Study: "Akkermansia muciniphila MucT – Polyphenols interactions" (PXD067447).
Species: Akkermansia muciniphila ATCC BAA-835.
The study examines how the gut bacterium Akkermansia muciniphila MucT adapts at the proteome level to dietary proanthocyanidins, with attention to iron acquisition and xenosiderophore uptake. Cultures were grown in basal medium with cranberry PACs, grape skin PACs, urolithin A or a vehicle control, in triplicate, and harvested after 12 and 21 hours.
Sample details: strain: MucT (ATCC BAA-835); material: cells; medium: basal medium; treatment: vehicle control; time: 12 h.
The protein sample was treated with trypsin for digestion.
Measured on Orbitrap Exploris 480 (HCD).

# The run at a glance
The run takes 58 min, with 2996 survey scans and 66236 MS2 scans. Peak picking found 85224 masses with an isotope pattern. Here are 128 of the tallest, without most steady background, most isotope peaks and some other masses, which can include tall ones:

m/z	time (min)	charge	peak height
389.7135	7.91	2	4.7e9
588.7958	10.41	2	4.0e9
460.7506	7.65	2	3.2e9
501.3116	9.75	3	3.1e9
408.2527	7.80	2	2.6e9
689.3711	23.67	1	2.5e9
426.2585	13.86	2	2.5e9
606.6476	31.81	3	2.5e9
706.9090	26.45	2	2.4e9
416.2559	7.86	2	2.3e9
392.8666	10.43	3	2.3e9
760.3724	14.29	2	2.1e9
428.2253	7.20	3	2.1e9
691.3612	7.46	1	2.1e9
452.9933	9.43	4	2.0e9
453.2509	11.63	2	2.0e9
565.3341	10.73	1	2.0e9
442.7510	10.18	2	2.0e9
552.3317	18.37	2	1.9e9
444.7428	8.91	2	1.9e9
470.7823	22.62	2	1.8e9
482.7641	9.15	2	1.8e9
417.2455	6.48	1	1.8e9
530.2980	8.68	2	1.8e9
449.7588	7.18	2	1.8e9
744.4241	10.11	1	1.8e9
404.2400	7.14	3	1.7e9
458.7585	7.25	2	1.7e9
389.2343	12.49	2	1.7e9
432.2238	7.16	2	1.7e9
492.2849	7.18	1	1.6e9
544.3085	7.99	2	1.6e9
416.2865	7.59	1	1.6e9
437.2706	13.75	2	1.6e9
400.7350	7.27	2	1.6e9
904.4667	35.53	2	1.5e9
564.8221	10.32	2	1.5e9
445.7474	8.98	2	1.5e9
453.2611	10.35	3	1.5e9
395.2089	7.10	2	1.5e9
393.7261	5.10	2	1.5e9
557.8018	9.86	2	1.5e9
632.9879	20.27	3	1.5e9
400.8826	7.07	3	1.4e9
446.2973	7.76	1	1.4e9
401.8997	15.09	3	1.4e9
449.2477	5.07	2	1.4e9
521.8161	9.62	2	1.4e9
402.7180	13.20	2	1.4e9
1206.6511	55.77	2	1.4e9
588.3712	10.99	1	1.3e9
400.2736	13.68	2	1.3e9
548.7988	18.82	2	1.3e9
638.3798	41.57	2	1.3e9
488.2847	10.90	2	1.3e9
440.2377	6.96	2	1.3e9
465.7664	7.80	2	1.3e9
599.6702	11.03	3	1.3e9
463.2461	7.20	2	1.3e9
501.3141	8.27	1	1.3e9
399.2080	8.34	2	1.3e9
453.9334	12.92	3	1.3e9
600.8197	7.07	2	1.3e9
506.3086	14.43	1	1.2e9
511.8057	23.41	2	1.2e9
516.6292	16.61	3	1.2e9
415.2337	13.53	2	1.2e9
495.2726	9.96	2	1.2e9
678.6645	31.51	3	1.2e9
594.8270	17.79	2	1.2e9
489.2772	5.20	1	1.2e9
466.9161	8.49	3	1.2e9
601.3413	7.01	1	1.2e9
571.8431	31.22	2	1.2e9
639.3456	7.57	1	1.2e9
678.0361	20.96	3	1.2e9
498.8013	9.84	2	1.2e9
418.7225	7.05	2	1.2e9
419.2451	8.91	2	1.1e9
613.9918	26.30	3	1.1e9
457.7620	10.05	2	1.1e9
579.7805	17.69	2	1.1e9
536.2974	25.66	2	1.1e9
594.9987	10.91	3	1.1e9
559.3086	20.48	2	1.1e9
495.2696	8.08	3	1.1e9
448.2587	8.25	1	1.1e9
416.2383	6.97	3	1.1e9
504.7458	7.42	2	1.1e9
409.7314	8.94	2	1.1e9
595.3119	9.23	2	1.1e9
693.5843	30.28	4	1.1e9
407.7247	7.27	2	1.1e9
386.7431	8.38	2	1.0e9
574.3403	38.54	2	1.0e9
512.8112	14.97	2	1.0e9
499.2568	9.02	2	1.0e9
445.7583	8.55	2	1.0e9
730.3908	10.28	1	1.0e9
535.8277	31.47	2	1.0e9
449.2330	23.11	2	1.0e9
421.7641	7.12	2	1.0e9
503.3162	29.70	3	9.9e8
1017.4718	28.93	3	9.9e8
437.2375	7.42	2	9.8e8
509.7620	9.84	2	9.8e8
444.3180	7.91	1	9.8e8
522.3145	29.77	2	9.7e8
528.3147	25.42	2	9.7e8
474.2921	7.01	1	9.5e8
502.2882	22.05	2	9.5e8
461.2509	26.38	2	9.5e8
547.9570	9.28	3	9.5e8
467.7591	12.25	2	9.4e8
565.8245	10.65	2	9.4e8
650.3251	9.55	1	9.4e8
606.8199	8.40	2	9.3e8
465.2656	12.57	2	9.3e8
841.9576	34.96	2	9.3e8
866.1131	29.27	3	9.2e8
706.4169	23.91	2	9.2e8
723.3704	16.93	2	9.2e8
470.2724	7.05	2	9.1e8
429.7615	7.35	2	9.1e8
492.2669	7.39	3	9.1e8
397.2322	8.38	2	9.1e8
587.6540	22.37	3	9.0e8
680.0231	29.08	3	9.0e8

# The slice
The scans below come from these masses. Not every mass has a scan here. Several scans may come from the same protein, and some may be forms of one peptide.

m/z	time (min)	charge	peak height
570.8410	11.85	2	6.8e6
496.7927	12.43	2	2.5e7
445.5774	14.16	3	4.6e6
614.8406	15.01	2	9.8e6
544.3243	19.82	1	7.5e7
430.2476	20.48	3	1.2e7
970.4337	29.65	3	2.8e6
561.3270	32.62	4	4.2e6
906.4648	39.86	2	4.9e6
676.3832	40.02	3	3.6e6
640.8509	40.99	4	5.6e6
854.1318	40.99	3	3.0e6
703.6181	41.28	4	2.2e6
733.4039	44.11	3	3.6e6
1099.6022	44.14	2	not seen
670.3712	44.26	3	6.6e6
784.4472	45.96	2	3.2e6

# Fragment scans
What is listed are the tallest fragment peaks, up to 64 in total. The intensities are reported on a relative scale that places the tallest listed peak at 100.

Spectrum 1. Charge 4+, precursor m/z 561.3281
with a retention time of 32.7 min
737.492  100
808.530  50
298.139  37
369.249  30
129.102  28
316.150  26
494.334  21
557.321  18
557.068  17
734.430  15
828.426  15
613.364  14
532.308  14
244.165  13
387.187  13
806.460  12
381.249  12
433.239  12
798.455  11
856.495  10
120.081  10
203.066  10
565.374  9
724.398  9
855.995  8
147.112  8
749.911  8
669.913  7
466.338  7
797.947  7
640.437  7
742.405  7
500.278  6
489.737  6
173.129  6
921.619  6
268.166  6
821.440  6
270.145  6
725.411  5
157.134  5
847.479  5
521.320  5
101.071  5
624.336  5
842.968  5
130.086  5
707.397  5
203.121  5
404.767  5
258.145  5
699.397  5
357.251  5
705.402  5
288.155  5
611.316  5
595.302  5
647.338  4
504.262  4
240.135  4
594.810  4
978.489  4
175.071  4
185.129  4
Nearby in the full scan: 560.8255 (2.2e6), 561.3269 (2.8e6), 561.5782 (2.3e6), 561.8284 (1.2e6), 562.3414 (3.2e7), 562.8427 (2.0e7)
Proposed sequence: KEELFKELPRLDLVVGTQK, near certain, 99%
Peak identities: immonium Q at 101.071 | immonium F at 120.081 | y1-H2O at 129.102 | y1-NH3 at 130.086 | y1 at 147.112 | b2-H2O at 240.135 | b2 at 258.145 | internal-LVVG at 369.249 | b3 at 387.187 | y4 at 433.239 | b4 at 500.278 | y5 at 532.308 | p-NH3++++ at 557.068 | p-NH3++++ iso1 at 557.321 | y11++ at 613.364 | b5 at 647.338 | y12++ at 669.913 | b18+++ at 699.397 | y18+++ at 705.402 | y13++ at 734.430 | b12++ at 749.911 | b13-NH3++ at 797.947 | b13-NH3++ iso1 at 798.455 | b13++ at 806.460 | b14-NH3++ at 847.479 | b14++ at 855.995 | b14++ iso1 at 856.495

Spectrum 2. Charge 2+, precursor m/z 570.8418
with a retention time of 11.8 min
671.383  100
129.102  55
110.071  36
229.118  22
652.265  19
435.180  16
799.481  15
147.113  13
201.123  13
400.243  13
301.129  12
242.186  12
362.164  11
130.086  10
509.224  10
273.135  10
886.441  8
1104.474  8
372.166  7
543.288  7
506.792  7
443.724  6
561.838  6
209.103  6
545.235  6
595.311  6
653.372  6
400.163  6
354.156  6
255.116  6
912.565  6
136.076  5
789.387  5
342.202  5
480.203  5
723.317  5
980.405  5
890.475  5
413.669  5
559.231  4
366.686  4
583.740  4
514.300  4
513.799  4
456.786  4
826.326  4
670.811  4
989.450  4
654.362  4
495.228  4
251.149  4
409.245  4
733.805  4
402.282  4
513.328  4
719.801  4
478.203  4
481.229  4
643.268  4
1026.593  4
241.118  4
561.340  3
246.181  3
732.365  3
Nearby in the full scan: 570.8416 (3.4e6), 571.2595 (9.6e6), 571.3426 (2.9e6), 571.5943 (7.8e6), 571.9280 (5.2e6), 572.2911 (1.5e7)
Proposed sequence: DLLKPGDRVK, near certain, 99%
Peak identities: y1-H2O at 129.102 | y1-NH3 at 130.086 | y1 at 147.113 | a2 at 201.123 | b2 at 229.118 | y2 at 246.181 | b3 at 342.202 | y7++ at 400.243 | y3 at 402.282 | y8++ at 456.786 | y9++ at 513.328 | p-H2O++ at 561.838 | y6-H2O at 653.372 | y6-NH3 at 654.362 | y6 at 671.383 | y7 at 799.481 | y8 at 912.565

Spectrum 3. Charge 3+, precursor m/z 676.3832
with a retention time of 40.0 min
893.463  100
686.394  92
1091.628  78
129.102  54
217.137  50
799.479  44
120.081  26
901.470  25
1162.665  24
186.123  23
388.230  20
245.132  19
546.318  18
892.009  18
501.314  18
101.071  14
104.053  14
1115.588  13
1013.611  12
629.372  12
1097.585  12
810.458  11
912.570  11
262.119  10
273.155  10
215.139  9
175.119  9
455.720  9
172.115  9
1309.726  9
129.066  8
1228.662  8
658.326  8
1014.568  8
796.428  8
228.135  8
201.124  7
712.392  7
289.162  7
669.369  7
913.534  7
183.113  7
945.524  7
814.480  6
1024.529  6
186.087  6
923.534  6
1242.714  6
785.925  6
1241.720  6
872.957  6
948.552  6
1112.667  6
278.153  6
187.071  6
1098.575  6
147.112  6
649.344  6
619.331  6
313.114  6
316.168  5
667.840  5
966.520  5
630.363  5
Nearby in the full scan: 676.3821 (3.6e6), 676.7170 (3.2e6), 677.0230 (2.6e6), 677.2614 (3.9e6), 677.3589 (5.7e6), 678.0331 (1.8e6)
Proposed sequence: MLADAGVKEVTLLGQIVNR, near certain, 99%
Peak identities: immonium Q at 101.071 | immonium M at 104.053 | y1 at 175.119 | internal-VT-H2O at 183.113 | internal-GQ at 186.087 | internal-AD at 187.071 | internal-VT at 201.124 | internal-TL at 215.139 | a2 at 217.137 | b2 at 245.132 | y2 at 289.162 | b3 at 316.168 | y3 at 388.230 | y4 at 501.314 | y5 at 629.372 | b7 at 658.326 | y6-NH3 at 669.369 | y6 at 686.394 | y7 at 799.479 | y17++ at 892.009 | y8 at 912.570 | y18++ at 948.552 | y9 at 1013.611 | b12 at 1228.662 | y11 at 1241.720 | y11 iso1 at 1242.714
Another precursor seems to contribute: GAVGSSFNFAPALYQKLMK (3+), giving b2 at 129.066 | y1 at 147.112 | b3 at 228.135 | y2 at 278.153 | y6 at 810.458 | y7 at 923.534 | y9 at 1091.628 | y10 at 1162.665 | y11 at 1309.726

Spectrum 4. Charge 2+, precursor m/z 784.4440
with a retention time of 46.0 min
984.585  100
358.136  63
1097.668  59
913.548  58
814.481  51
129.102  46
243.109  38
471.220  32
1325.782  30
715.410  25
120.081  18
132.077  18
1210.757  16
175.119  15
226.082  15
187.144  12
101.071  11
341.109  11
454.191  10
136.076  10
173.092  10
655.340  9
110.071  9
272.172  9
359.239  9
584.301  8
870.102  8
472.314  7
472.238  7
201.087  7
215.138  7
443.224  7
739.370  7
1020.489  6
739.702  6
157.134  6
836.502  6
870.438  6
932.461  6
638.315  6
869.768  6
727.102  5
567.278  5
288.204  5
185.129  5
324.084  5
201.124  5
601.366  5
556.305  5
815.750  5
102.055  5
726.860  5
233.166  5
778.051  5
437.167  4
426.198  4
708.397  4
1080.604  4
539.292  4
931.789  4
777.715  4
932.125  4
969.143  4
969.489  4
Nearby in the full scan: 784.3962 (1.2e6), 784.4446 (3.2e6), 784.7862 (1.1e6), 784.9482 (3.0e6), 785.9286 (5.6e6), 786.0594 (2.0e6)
Proposed sequence: NQDLLAVVNEIAIR, near certain, 99%
Peak identities: immonium Q at 101.071 | immonium E at 102.055 | internal-LA-CO at 157.134 | y1 at 175.119 | internal-LA at 185.129 | b2-NH3 at 226.082 | b2 at 243.109 | y2 at 288.204 | b3-NH3 at 341.109 | b3 at 358.136 | y3 at 359.239 | a4 at 443.224 | b4-NH3 at 454.191 | b4 at 471.220 | a5 at 556.305 | b5-NH3 at 567.278 | b5 at 584.301 | y5 at 601.366 | b6-NH3 at 638.315 | b6 at 655.340 | y6 at 715.410 | y7 at 814.481 | y8 at 913.548 | y9 at 984.585 | y10 at 1097.668 | y11 at 1210.757 | y12 at 1325.782

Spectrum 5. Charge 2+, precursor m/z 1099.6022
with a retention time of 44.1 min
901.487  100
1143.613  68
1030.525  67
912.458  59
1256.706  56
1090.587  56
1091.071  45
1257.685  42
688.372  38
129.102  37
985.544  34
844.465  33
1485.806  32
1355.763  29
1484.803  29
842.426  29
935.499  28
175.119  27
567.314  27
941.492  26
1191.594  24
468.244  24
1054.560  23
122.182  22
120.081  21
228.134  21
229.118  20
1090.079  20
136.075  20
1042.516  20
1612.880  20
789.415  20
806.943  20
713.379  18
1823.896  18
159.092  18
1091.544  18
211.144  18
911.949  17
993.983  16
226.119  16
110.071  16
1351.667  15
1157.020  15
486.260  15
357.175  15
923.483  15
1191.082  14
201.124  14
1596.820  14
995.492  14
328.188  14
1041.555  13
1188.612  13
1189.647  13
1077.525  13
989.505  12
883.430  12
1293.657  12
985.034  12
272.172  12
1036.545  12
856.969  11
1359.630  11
Proposed sequence: DLVGTVQEVLLEGPSKTNAAR selected as M+1, near certain, 99%
Peak identities: y1 at 175.119 | a2 at 201.124 | internal-VQ at 228.134 | b2 at 229.118 | b3 at 328.188 | internal-VQE at 357.175 | b5-H2O at 468.244 | b5 at 486.260 | b6-H2O at 567.314 | b7 at 713.379 | y15++ at 806.943 | b8 at 842.426 | y8 at 844.465 | y9 at 901.487 | b9-H2O at 923.483 | y18++ at 935.499 | b9 at 941.492 | y19++ at 985.034 | y19++ iso1 at 985.544 | y10 at 1030.525 | b10 at 1054.560 | p-H2O++ at 1090.079 | p-NH3++ at 1090.587 | y11 at 1143.613 | y12 at 1256.706 | y13 at 1355.763 | y14 at 1484.803 | y14 iso1 at 1485.806 | y15 at 1612.880

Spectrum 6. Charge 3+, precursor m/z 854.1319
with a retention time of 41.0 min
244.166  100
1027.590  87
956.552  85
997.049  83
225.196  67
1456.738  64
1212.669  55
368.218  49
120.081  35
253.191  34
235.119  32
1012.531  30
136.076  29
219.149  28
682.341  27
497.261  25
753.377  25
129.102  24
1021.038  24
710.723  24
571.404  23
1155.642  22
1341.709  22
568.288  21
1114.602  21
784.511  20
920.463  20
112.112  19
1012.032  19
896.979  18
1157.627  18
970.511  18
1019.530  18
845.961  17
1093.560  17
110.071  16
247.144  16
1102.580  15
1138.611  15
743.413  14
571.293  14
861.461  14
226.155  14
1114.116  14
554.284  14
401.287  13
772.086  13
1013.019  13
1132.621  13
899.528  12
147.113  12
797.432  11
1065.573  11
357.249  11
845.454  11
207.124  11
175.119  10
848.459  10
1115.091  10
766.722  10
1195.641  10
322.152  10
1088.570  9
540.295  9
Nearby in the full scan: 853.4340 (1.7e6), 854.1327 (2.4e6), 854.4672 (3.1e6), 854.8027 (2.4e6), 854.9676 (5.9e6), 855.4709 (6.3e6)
Proposed sequence: FVSPHPIGFRQDLVQAFTYLPK, near certain, 99%
Peak identities: immonium H at 110.071 | immonium F at 120.081 | y1-H2O at 129.102 | immonium Y at 136.076 | y1 at 147.113 | a2 at 219.149 | y2-H2O at 226.155 | y2 at 244.166 | b2 at 247.144 | internal-SPH at 322.152 | y3 at 357.249 | a5 at 540.295 | b5 at 568.288 | b12-H2O++ at 682.341 | y20+++ at 772.086 | b14++ at 797.432 | p-NH3+++ at 848.459 | b15++ at 861.461 | b16++ at 896.979 | b17++ at 970.511 | y17++ at 997.049 | b18-H2O++ at 1012.032 | b18-NH3++ at 1012.531 | b18++ at 1021.038 | y18++ at 1065.573 | b19-H2O++ at 1093.560 | b19++ at 1102.580 | y19++ at 1114.116 | b10 at 1138.611 | y20++ at 1157.627

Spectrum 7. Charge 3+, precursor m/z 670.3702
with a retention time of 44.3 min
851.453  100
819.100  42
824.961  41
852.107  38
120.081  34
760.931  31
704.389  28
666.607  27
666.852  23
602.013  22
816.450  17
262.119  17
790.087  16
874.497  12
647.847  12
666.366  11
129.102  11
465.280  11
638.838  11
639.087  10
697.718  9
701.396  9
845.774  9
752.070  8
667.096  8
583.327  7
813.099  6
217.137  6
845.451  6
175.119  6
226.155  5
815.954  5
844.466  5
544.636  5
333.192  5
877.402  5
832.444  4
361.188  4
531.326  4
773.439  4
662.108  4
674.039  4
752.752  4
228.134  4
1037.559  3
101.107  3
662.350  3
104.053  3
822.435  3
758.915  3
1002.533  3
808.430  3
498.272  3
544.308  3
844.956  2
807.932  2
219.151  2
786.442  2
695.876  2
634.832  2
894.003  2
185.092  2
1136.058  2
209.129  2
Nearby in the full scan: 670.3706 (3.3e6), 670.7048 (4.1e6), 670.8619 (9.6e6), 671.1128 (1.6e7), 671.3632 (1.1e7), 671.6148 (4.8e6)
Proposed sequence: GGFVQLLEAVHEVEGIRR, likely, 70% / GGFVQLLEAVHEVEGLRR, long shot, 20%
Peak identities for the leading candidate: immonium F at 120.081 | y1 at 175.119 | b3 at 262.119 | a4 at 333.192 | b4 at 361.188 | y8++ at 498.272 | y10++ at 583.327 | y11-H2O++ at 638.838 | y11++ at 647.847 | y12-NH3++ at 695.876 | y12++ at 704.389 | y13++ at 760.931 | y14-H2O++ at 815.954 | y14-NH3++ at 816.450 | y14++ at 824.961 | y15++ at 874.497

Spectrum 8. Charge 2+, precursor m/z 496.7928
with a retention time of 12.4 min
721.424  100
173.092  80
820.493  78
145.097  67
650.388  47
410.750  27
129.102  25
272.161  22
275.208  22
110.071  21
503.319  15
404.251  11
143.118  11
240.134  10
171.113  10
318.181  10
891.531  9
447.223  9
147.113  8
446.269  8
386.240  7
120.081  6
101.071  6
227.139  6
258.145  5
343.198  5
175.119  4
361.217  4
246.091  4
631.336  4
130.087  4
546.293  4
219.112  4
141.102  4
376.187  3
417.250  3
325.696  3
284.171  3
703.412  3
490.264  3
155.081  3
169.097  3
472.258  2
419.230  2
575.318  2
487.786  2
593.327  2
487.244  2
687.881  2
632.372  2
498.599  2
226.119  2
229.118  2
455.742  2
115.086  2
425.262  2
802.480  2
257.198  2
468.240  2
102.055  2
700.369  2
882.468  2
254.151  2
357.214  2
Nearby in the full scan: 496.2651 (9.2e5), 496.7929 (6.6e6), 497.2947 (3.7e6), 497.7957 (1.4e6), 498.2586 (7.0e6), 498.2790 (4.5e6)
Proposed sequence: TAVAFVEKK, near certain, 99%
Peak identities: immonium E at 102.055 | immonium F at 120.081 | y1-H2O at 129.102 | y1-NH3 at 130.087 | internal-AV-CO at 143.118 | a2 at 145.097 | y1 at 147.113 | b2-H2O at 155.081 | internal-AV at 171.113 | b2 at 173.092 | internal-AF at 219.112 | internal-VE at 229.118 | internal-EK-H2O at 240.134 | b3-H2O at 254.151 | y2-H2O at 257.198 | internal-EK at 258.145 | b3 at 272.161 | y2 at 275.208 | internal-VAF at 318.181 | y5++ at 325.696 | b4 at 343.198 | internal-VEK at 357.214 | y6++ at 361.217 | internal-FVE at 376.187 | y3-H2O at 386.240 | y3 at 404.251 | y7++ at 410.750 | internal-VAFV at 417.250 | y8++ at 446.269 | internal-AFVE at 447.223 | b5-H2O at 472.258 | p-H2O++ at 487.786 | b5 at 490.264 | y4 at 503.319 | y5-H2O at 632.372 | y5 at 650.388 | b7-H2O at 700.369 | y6-H2O at 703.412 | y6 at 721.424 | y7-H2O at 802.480 | y7 at 820.493 | y8 at 891.531

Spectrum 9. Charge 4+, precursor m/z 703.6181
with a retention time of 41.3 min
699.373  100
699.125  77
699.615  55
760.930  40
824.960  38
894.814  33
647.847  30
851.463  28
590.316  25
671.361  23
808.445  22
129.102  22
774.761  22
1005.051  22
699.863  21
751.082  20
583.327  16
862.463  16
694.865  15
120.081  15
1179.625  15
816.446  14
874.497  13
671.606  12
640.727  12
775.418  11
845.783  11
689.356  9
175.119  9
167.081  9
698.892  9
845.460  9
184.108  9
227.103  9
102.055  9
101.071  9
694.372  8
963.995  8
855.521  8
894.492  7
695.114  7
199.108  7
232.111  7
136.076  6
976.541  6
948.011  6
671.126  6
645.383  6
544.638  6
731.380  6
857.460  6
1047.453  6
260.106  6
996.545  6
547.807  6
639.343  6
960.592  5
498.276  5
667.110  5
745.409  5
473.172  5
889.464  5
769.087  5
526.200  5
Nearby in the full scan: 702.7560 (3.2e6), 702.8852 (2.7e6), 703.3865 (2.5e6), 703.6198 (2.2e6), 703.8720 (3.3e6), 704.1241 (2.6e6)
Proposed sequence: QMETAGGKGGFVQLLEAVHEVEGIRR, near certain, 99%
Peak identities: a1 at 101.071 | immonium E at 102.055 | immonium F at 120.081 | y1 at 175.119 | a2 at 232.111 | b2 at 260.106 | b4-NH3 at 473.172 | y8++ at 498.276 | y9++ at 547.807 | y10++ at 583.327 | y11++ at 647.847 | y25++++ at 671.606 | y21+++ at 751.082 | y13++ at 760.930 | y22+++ at 774.761 | y23+++ at 808.445 | y14-NH3++ at 816.446 | y14++ at 824.960 | y24+++ at 851.463 | y15++ at 874.497 | y17++ at 976.541 | y18-NH3++ at 996.545 | y18++ at 1005.051 | b11-NH3 at 1047.453

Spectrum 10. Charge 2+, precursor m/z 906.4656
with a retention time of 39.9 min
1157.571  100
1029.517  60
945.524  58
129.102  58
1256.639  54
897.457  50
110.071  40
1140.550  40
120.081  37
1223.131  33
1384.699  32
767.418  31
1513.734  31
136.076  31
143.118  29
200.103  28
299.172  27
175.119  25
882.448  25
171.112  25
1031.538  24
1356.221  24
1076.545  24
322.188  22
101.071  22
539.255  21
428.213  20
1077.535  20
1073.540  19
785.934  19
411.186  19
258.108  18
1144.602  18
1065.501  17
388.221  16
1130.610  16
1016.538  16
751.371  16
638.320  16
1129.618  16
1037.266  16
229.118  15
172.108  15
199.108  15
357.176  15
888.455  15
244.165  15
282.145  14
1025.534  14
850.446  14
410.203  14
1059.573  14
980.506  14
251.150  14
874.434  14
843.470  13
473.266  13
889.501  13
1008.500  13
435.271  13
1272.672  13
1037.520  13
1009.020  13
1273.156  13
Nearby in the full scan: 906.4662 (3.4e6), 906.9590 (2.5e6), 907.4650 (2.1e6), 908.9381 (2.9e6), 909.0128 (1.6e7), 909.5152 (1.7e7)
Proposed sequence: QAVEQVQFDNAFIFR, very likely, 90%
Peak identities: a1 at 101.071 | immonium F at 120.081 | internal-AV-CO at 143.118 | internal-AV at 171.112 | a2 at 172.108 | y1 at 175.119 | b2 at 200.103 | internal-VE at 229.118 | internal-EQ at 258.108 | b3-NH3 at 282.145 | b3 at 299.172 | y2 at 322.188 | internal-VEQ at 357.176 | b4-H2O at 410.203 | b4-NH3 at 411.186 | b4 at 428.213 | y3 at 435.271 | b6-NH3 at 638.320 | y6 at 767.418 | y7 at 882.448 | p-H2O++ at 897.457 | y8 at 1029.517 | y9-NH3 at 1140.550 | y9 at 1157.571 | y10 at 1256.639 | y11 at 1384.699 | y12 at 1513.734

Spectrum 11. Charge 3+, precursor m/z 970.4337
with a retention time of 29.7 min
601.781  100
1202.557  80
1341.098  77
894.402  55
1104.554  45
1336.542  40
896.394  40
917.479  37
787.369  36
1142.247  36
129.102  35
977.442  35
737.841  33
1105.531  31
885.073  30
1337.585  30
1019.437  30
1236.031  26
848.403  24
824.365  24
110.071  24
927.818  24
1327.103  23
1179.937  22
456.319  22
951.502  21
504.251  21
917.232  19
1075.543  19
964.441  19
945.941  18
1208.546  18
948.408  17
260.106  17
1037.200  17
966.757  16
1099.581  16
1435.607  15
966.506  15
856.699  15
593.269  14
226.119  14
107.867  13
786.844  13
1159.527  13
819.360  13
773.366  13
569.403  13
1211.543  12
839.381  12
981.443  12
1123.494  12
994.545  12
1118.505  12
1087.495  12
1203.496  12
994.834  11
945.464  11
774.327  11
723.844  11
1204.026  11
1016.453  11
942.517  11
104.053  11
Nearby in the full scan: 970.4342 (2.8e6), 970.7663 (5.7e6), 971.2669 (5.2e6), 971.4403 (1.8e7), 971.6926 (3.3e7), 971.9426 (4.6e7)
Proposed sequence: RMDELQTAFSGTHVCDVAEEADSQNR, very likely, 90%
Peak identities: immonium M at 104.053 | immonium H at 110.071 | y4 at 504.251 | b13++ at 737.841 | b6 at 773.366 | y14++ at 786.844 | b14++ at 787.369 | y7 at 819.360 | b16++ at 896.394 | b8 at 945.464 | b17++ at 945.941 | y8 at 948.408 | p-H2O+++ at 964.441 | b18++ at 981.443 | y9 at 1019.437 | y10 at 1118.505 | y12 at 1336.542 | y13 at 1435.607

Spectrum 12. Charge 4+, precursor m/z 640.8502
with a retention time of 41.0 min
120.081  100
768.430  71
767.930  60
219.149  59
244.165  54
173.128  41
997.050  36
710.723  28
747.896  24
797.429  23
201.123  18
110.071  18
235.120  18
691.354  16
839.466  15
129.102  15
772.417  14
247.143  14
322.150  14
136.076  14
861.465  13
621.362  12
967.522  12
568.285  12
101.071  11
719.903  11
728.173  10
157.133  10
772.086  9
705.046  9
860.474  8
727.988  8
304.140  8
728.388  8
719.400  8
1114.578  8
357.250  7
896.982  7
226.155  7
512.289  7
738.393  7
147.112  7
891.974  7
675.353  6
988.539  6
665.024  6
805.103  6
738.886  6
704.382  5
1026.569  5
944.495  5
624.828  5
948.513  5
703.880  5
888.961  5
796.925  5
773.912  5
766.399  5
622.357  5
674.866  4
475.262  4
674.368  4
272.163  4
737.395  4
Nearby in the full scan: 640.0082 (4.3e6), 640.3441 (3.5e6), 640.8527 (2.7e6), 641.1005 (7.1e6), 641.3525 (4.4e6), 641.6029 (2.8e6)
The same neutral mass as scan 6, in a different charge state and at about the same time. Recurring here: scan 6's b14++, b15++, b16++, y1, y2, y3, y17++ and y20+++.
Proposed sequence: FVSPHPIGFRQDLVQAFTYLPK, near certain, 99%
Peak identities: immonium Q at 101.071 | immonium H at 110.071 | immonium F at 120.081 | y1-H2O at 129.102 | immonium Y at 136.076 | y1 at 147.112 | a2 at 219.149 | y2-H2O at 226.155 | internal-PH at 235.120 | y2 at 244.165 | b2 at 247.143 | internal-SPH-H2O at 304.140 | internal-SPH at 322.150 | y3 at 357.250 | y8-H2O++ at 475.262 | b5 at 568.285 | y5 at 621.362 | b11-H2O++ at 624.828 | y17+++ at 665.024 | b12++ at 691.354 | y18+++ at 710.723 | b13-H2O++ at 738.886 | b13++ at 747.896 | y6 at 768.430 | y20+++ at 772.086 | y20+++ iso1 at 772.417 | b14++ at 797.429 | y21+++ at 805.103 | y7 at 839.466 | b15++ at 861.465 | y15++ at 891.974 | b16++ at 896.982 | y16++ at 948.513 | y8 at 967.522 | y17-NH3++ at 988.539 | y17++ at 997.050

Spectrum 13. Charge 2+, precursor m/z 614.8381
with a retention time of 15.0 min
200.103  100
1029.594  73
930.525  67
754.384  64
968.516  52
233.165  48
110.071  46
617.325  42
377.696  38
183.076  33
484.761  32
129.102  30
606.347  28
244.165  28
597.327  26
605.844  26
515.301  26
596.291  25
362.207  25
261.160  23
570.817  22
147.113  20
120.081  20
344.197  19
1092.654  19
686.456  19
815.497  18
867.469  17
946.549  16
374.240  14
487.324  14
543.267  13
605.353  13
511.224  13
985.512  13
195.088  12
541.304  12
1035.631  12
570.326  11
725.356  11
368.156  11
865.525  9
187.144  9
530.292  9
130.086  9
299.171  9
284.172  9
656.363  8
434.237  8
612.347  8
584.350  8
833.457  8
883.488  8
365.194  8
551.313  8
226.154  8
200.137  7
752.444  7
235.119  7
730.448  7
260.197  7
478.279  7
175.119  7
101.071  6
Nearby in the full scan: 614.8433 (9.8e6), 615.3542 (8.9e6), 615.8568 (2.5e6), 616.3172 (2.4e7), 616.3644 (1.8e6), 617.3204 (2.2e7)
Proposed sequence: FITIHSTANPK, near certain, 99%
Peak identities: immonium H at 110.071 | immonium F at 120.081 | y1-H2O at 129.102 | y1-NH3 at 130.086 | y1 at 147.113 | y2-H2O at 226.154 | a2 at 233.165 | y2 at 244.165 | b2 at 261.160 | b3-H2O at 344.197 | b3 at 362.207 | y7++ at 377.696 | y8++ at 434.237 | y9++ at 484.761 | y5 at 530.292 | y10++ at 541.304 | b5 at 612.347 | y6 at 617.325 | y7 at 754.384 | y8 at 867.469 | y9 at 968.516 | b9 at 985.512

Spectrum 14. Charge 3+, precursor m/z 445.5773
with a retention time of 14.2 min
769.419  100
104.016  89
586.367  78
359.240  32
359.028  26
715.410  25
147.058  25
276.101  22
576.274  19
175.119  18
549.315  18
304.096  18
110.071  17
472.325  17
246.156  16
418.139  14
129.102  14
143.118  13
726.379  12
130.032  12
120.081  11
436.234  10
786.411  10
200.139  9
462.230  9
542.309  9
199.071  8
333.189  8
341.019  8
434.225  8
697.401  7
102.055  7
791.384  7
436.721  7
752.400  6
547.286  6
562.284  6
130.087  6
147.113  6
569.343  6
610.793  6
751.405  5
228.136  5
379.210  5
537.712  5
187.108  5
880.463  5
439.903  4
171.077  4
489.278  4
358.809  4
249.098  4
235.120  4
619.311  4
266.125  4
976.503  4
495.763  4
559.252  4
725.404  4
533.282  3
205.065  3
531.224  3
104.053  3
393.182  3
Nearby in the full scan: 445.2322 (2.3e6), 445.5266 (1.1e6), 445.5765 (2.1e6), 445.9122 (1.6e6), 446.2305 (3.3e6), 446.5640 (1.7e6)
Proposed sequence: AVQHIPLNETGR, very likely, 90%
Peak identities: immonium E at 102.055 | immonium H at 110.071 | a2 at 143.118 | y1 at 175.119 | y3 at 333.189 | b4 at 436.234 | p-NH3+++ at 439.903 | y4 at 462.230 | b5 at 549.315 | y5-NH3 at 559.252 | y5 at 576.274 | y7 at 786.411
Another precursor seems to contribute: ACENIIAR (2+), giving y2 at 246.156 | b3 at 304.096 | y3 at 359.240 | b4 at 418.139 | y4 at 472.325 | b5 at 531.224 | y5 at 586.367 | y6 at 715.410

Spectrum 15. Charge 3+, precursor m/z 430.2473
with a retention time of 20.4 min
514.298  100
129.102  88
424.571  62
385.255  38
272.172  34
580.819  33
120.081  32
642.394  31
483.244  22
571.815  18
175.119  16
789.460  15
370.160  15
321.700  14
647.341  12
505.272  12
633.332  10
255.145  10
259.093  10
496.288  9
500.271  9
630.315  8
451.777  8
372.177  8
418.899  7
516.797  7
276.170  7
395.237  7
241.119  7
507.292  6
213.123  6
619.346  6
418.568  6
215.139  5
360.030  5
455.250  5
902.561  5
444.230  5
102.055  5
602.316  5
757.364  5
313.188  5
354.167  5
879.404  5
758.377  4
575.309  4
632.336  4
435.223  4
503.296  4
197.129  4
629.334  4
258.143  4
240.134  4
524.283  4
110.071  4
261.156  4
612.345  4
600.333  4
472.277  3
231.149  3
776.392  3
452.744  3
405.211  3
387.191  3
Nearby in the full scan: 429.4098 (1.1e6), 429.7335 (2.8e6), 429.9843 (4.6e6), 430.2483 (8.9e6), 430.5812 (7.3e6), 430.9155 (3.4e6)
Relative to scan 1, this peptide measures about 953.56 Da lighter. Shared peaks include that scan's b2, b3, b4 and b5.
Proposed sequence: KEELFKELPR, near certain, 99%
Peak identities: immonium E at 102.055 | immonium F at 120.081 | y1 at 175.119 | b2-H2O at 240.134 | b2-NH3 at 241.119 | y2-NH3 at 255.145 | b2 at 258.143 | internal-EE at 259.093 | y2 at 272.172 | internal-FK at 276.170 | y5-NH3++ at 313.188 | y5++ at 321.700 | internal-EEL-H2O at 354.167 | b3-NH3 at 370.160 | internal-EEL at 372.177 | y3 at 385.255 | b3 at 387.191 | y6++ at 395.237 | internal-FKE at 405.211 | p-NH3+++ at 424.571 | b7-NH3++ at 444.230 | y7++ at 451.777 | b7++ at 452.744 | a4 at 472.277 | b4-NH3 at 483.244 | y4-H2O at 496.288 | b4 at 500.271 | y8-H2O++ at 507.292 | y4 at 514.298 | y9-H2O++ at 571.815 | y9++ at 580.819 | a5 at 619.346 | b5-H2O at 629.334 | b5-NH3 at 630.315 | y5 at 642.394 | b5 at 647.341 | y6 at 789.460

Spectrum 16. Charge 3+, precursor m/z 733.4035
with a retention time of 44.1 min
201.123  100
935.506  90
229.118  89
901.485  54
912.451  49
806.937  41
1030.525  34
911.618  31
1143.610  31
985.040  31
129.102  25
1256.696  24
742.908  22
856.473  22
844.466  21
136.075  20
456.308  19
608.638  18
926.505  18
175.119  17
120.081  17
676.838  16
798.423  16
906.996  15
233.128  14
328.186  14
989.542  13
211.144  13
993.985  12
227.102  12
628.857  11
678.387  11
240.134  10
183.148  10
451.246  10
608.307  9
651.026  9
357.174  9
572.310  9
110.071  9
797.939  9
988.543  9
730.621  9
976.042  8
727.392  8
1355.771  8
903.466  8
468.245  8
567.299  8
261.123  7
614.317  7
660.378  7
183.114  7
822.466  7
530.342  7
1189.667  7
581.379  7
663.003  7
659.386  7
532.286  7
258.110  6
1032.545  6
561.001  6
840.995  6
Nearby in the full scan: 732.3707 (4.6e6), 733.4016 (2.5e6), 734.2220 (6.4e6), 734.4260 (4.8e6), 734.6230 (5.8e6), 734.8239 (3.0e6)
Proposed sequence: DLVGTVQEVLLEGPSKTNAAR selected as M+1, near certain, 99%
Peak identities: y1 at 175.119 | a2 at 201.123 | b2 at 229.118 | internal-QE at 258.110 | b3 at 328.186 | internal-VQE at 357.174 | y9++ at 451.246 | b5-H2O at 468.245 | y5 at 532.286 | y11++ at 572.310 | y12++ at 628.857 | y6 at 660.378 | y13++ at 678.387 | p-NH3+++ at 727.392 | y14++ at 742.908 | y15-H2O++ at 797.939 | y15-NH3++ at 798.423 | y15++ at 806.937 | y8 at 844.466 | y16++ at 856.473 | y9 at 901.485 | y17++ at 906.996 | y18-H2O++ at 926.505 | y18++ at 935.506 | y19-H2O++ at 976.042 | y19++ at 985.040 | y10 at 1030.525 | y11 at 1143.610 | y12 at 1256.696 | y13 at 1355.771

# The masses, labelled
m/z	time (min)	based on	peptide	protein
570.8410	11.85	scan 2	DLLKPGDRVK	Translation initiation factor IF-1 (B2UKM5)
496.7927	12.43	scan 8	TAVAFVEKK	Translation initiation factor IF-1 (B2UKM5)
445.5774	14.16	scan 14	AVQHIPLNETGR	N-acetylmuramoyl-L-alanine amidase (B2URF1)
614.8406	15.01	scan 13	FITIHSTANPK	N-acetylmuramoyl-L-alanine amidase (B2URF1)
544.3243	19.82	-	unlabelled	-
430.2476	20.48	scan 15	KEELFKELPR	miaB
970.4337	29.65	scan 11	RMDELQTAFSGTHVCDVAEEADSQNR	miaB
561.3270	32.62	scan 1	KEELFKELPRLDLVVGTQK	miaB
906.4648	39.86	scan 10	QAVEQVQFDNAFIFR	miaB
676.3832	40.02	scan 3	MLADAGVKEVTLLGQIVNR	miaB
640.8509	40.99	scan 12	FVSPHPIGFRQDLVQAFTYLPK	miaB
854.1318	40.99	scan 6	FVSPHPIGFRQDLVQAFTYLPK	miaB
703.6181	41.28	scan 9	QMETAGGKGGFVQLLEAVHEVEGIRR	miaB
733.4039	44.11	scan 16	DLVGTVQEVLLEGPSKTNAAR selected as M+1	miaB
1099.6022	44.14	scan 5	DLVGTVQEVLLEGPSKTNAAR selected as M+1	miaB
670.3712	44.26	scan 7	GGFVQLLEAVHEVEGIRR (I or L uncertain)	miaB
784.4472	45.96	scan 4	NQDLLAVVNEIAIR	miaB

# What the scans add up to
- Scans 1, 3, 4, 5, 6, 7, 9, 10, 11, 12, 15 and 16: 10 peptides of tRNA-2-methylthio-N(6)-dimethylallyladenosine synthase (miaB, B2UQE7). These scans cover residues 87-105, 124-149, 200-218, 222-247, 250-271, 337-351, 376-389 and 393-413 of its 458 residues.
- Scans 2 and 8: 2 peptides of Translation initiation factor IF-1 (Amuc_1324, B2UKM5). These scans cover residues 33-41 and 47-56 of its 74 residues.
- Scans 13 and 14: 2 peptides of N-acetylmuramoyl-L-alanine amidase (Amuc_1211, B2URF1). These scans cover residues 76-86 and 115-126 of its 223 residues.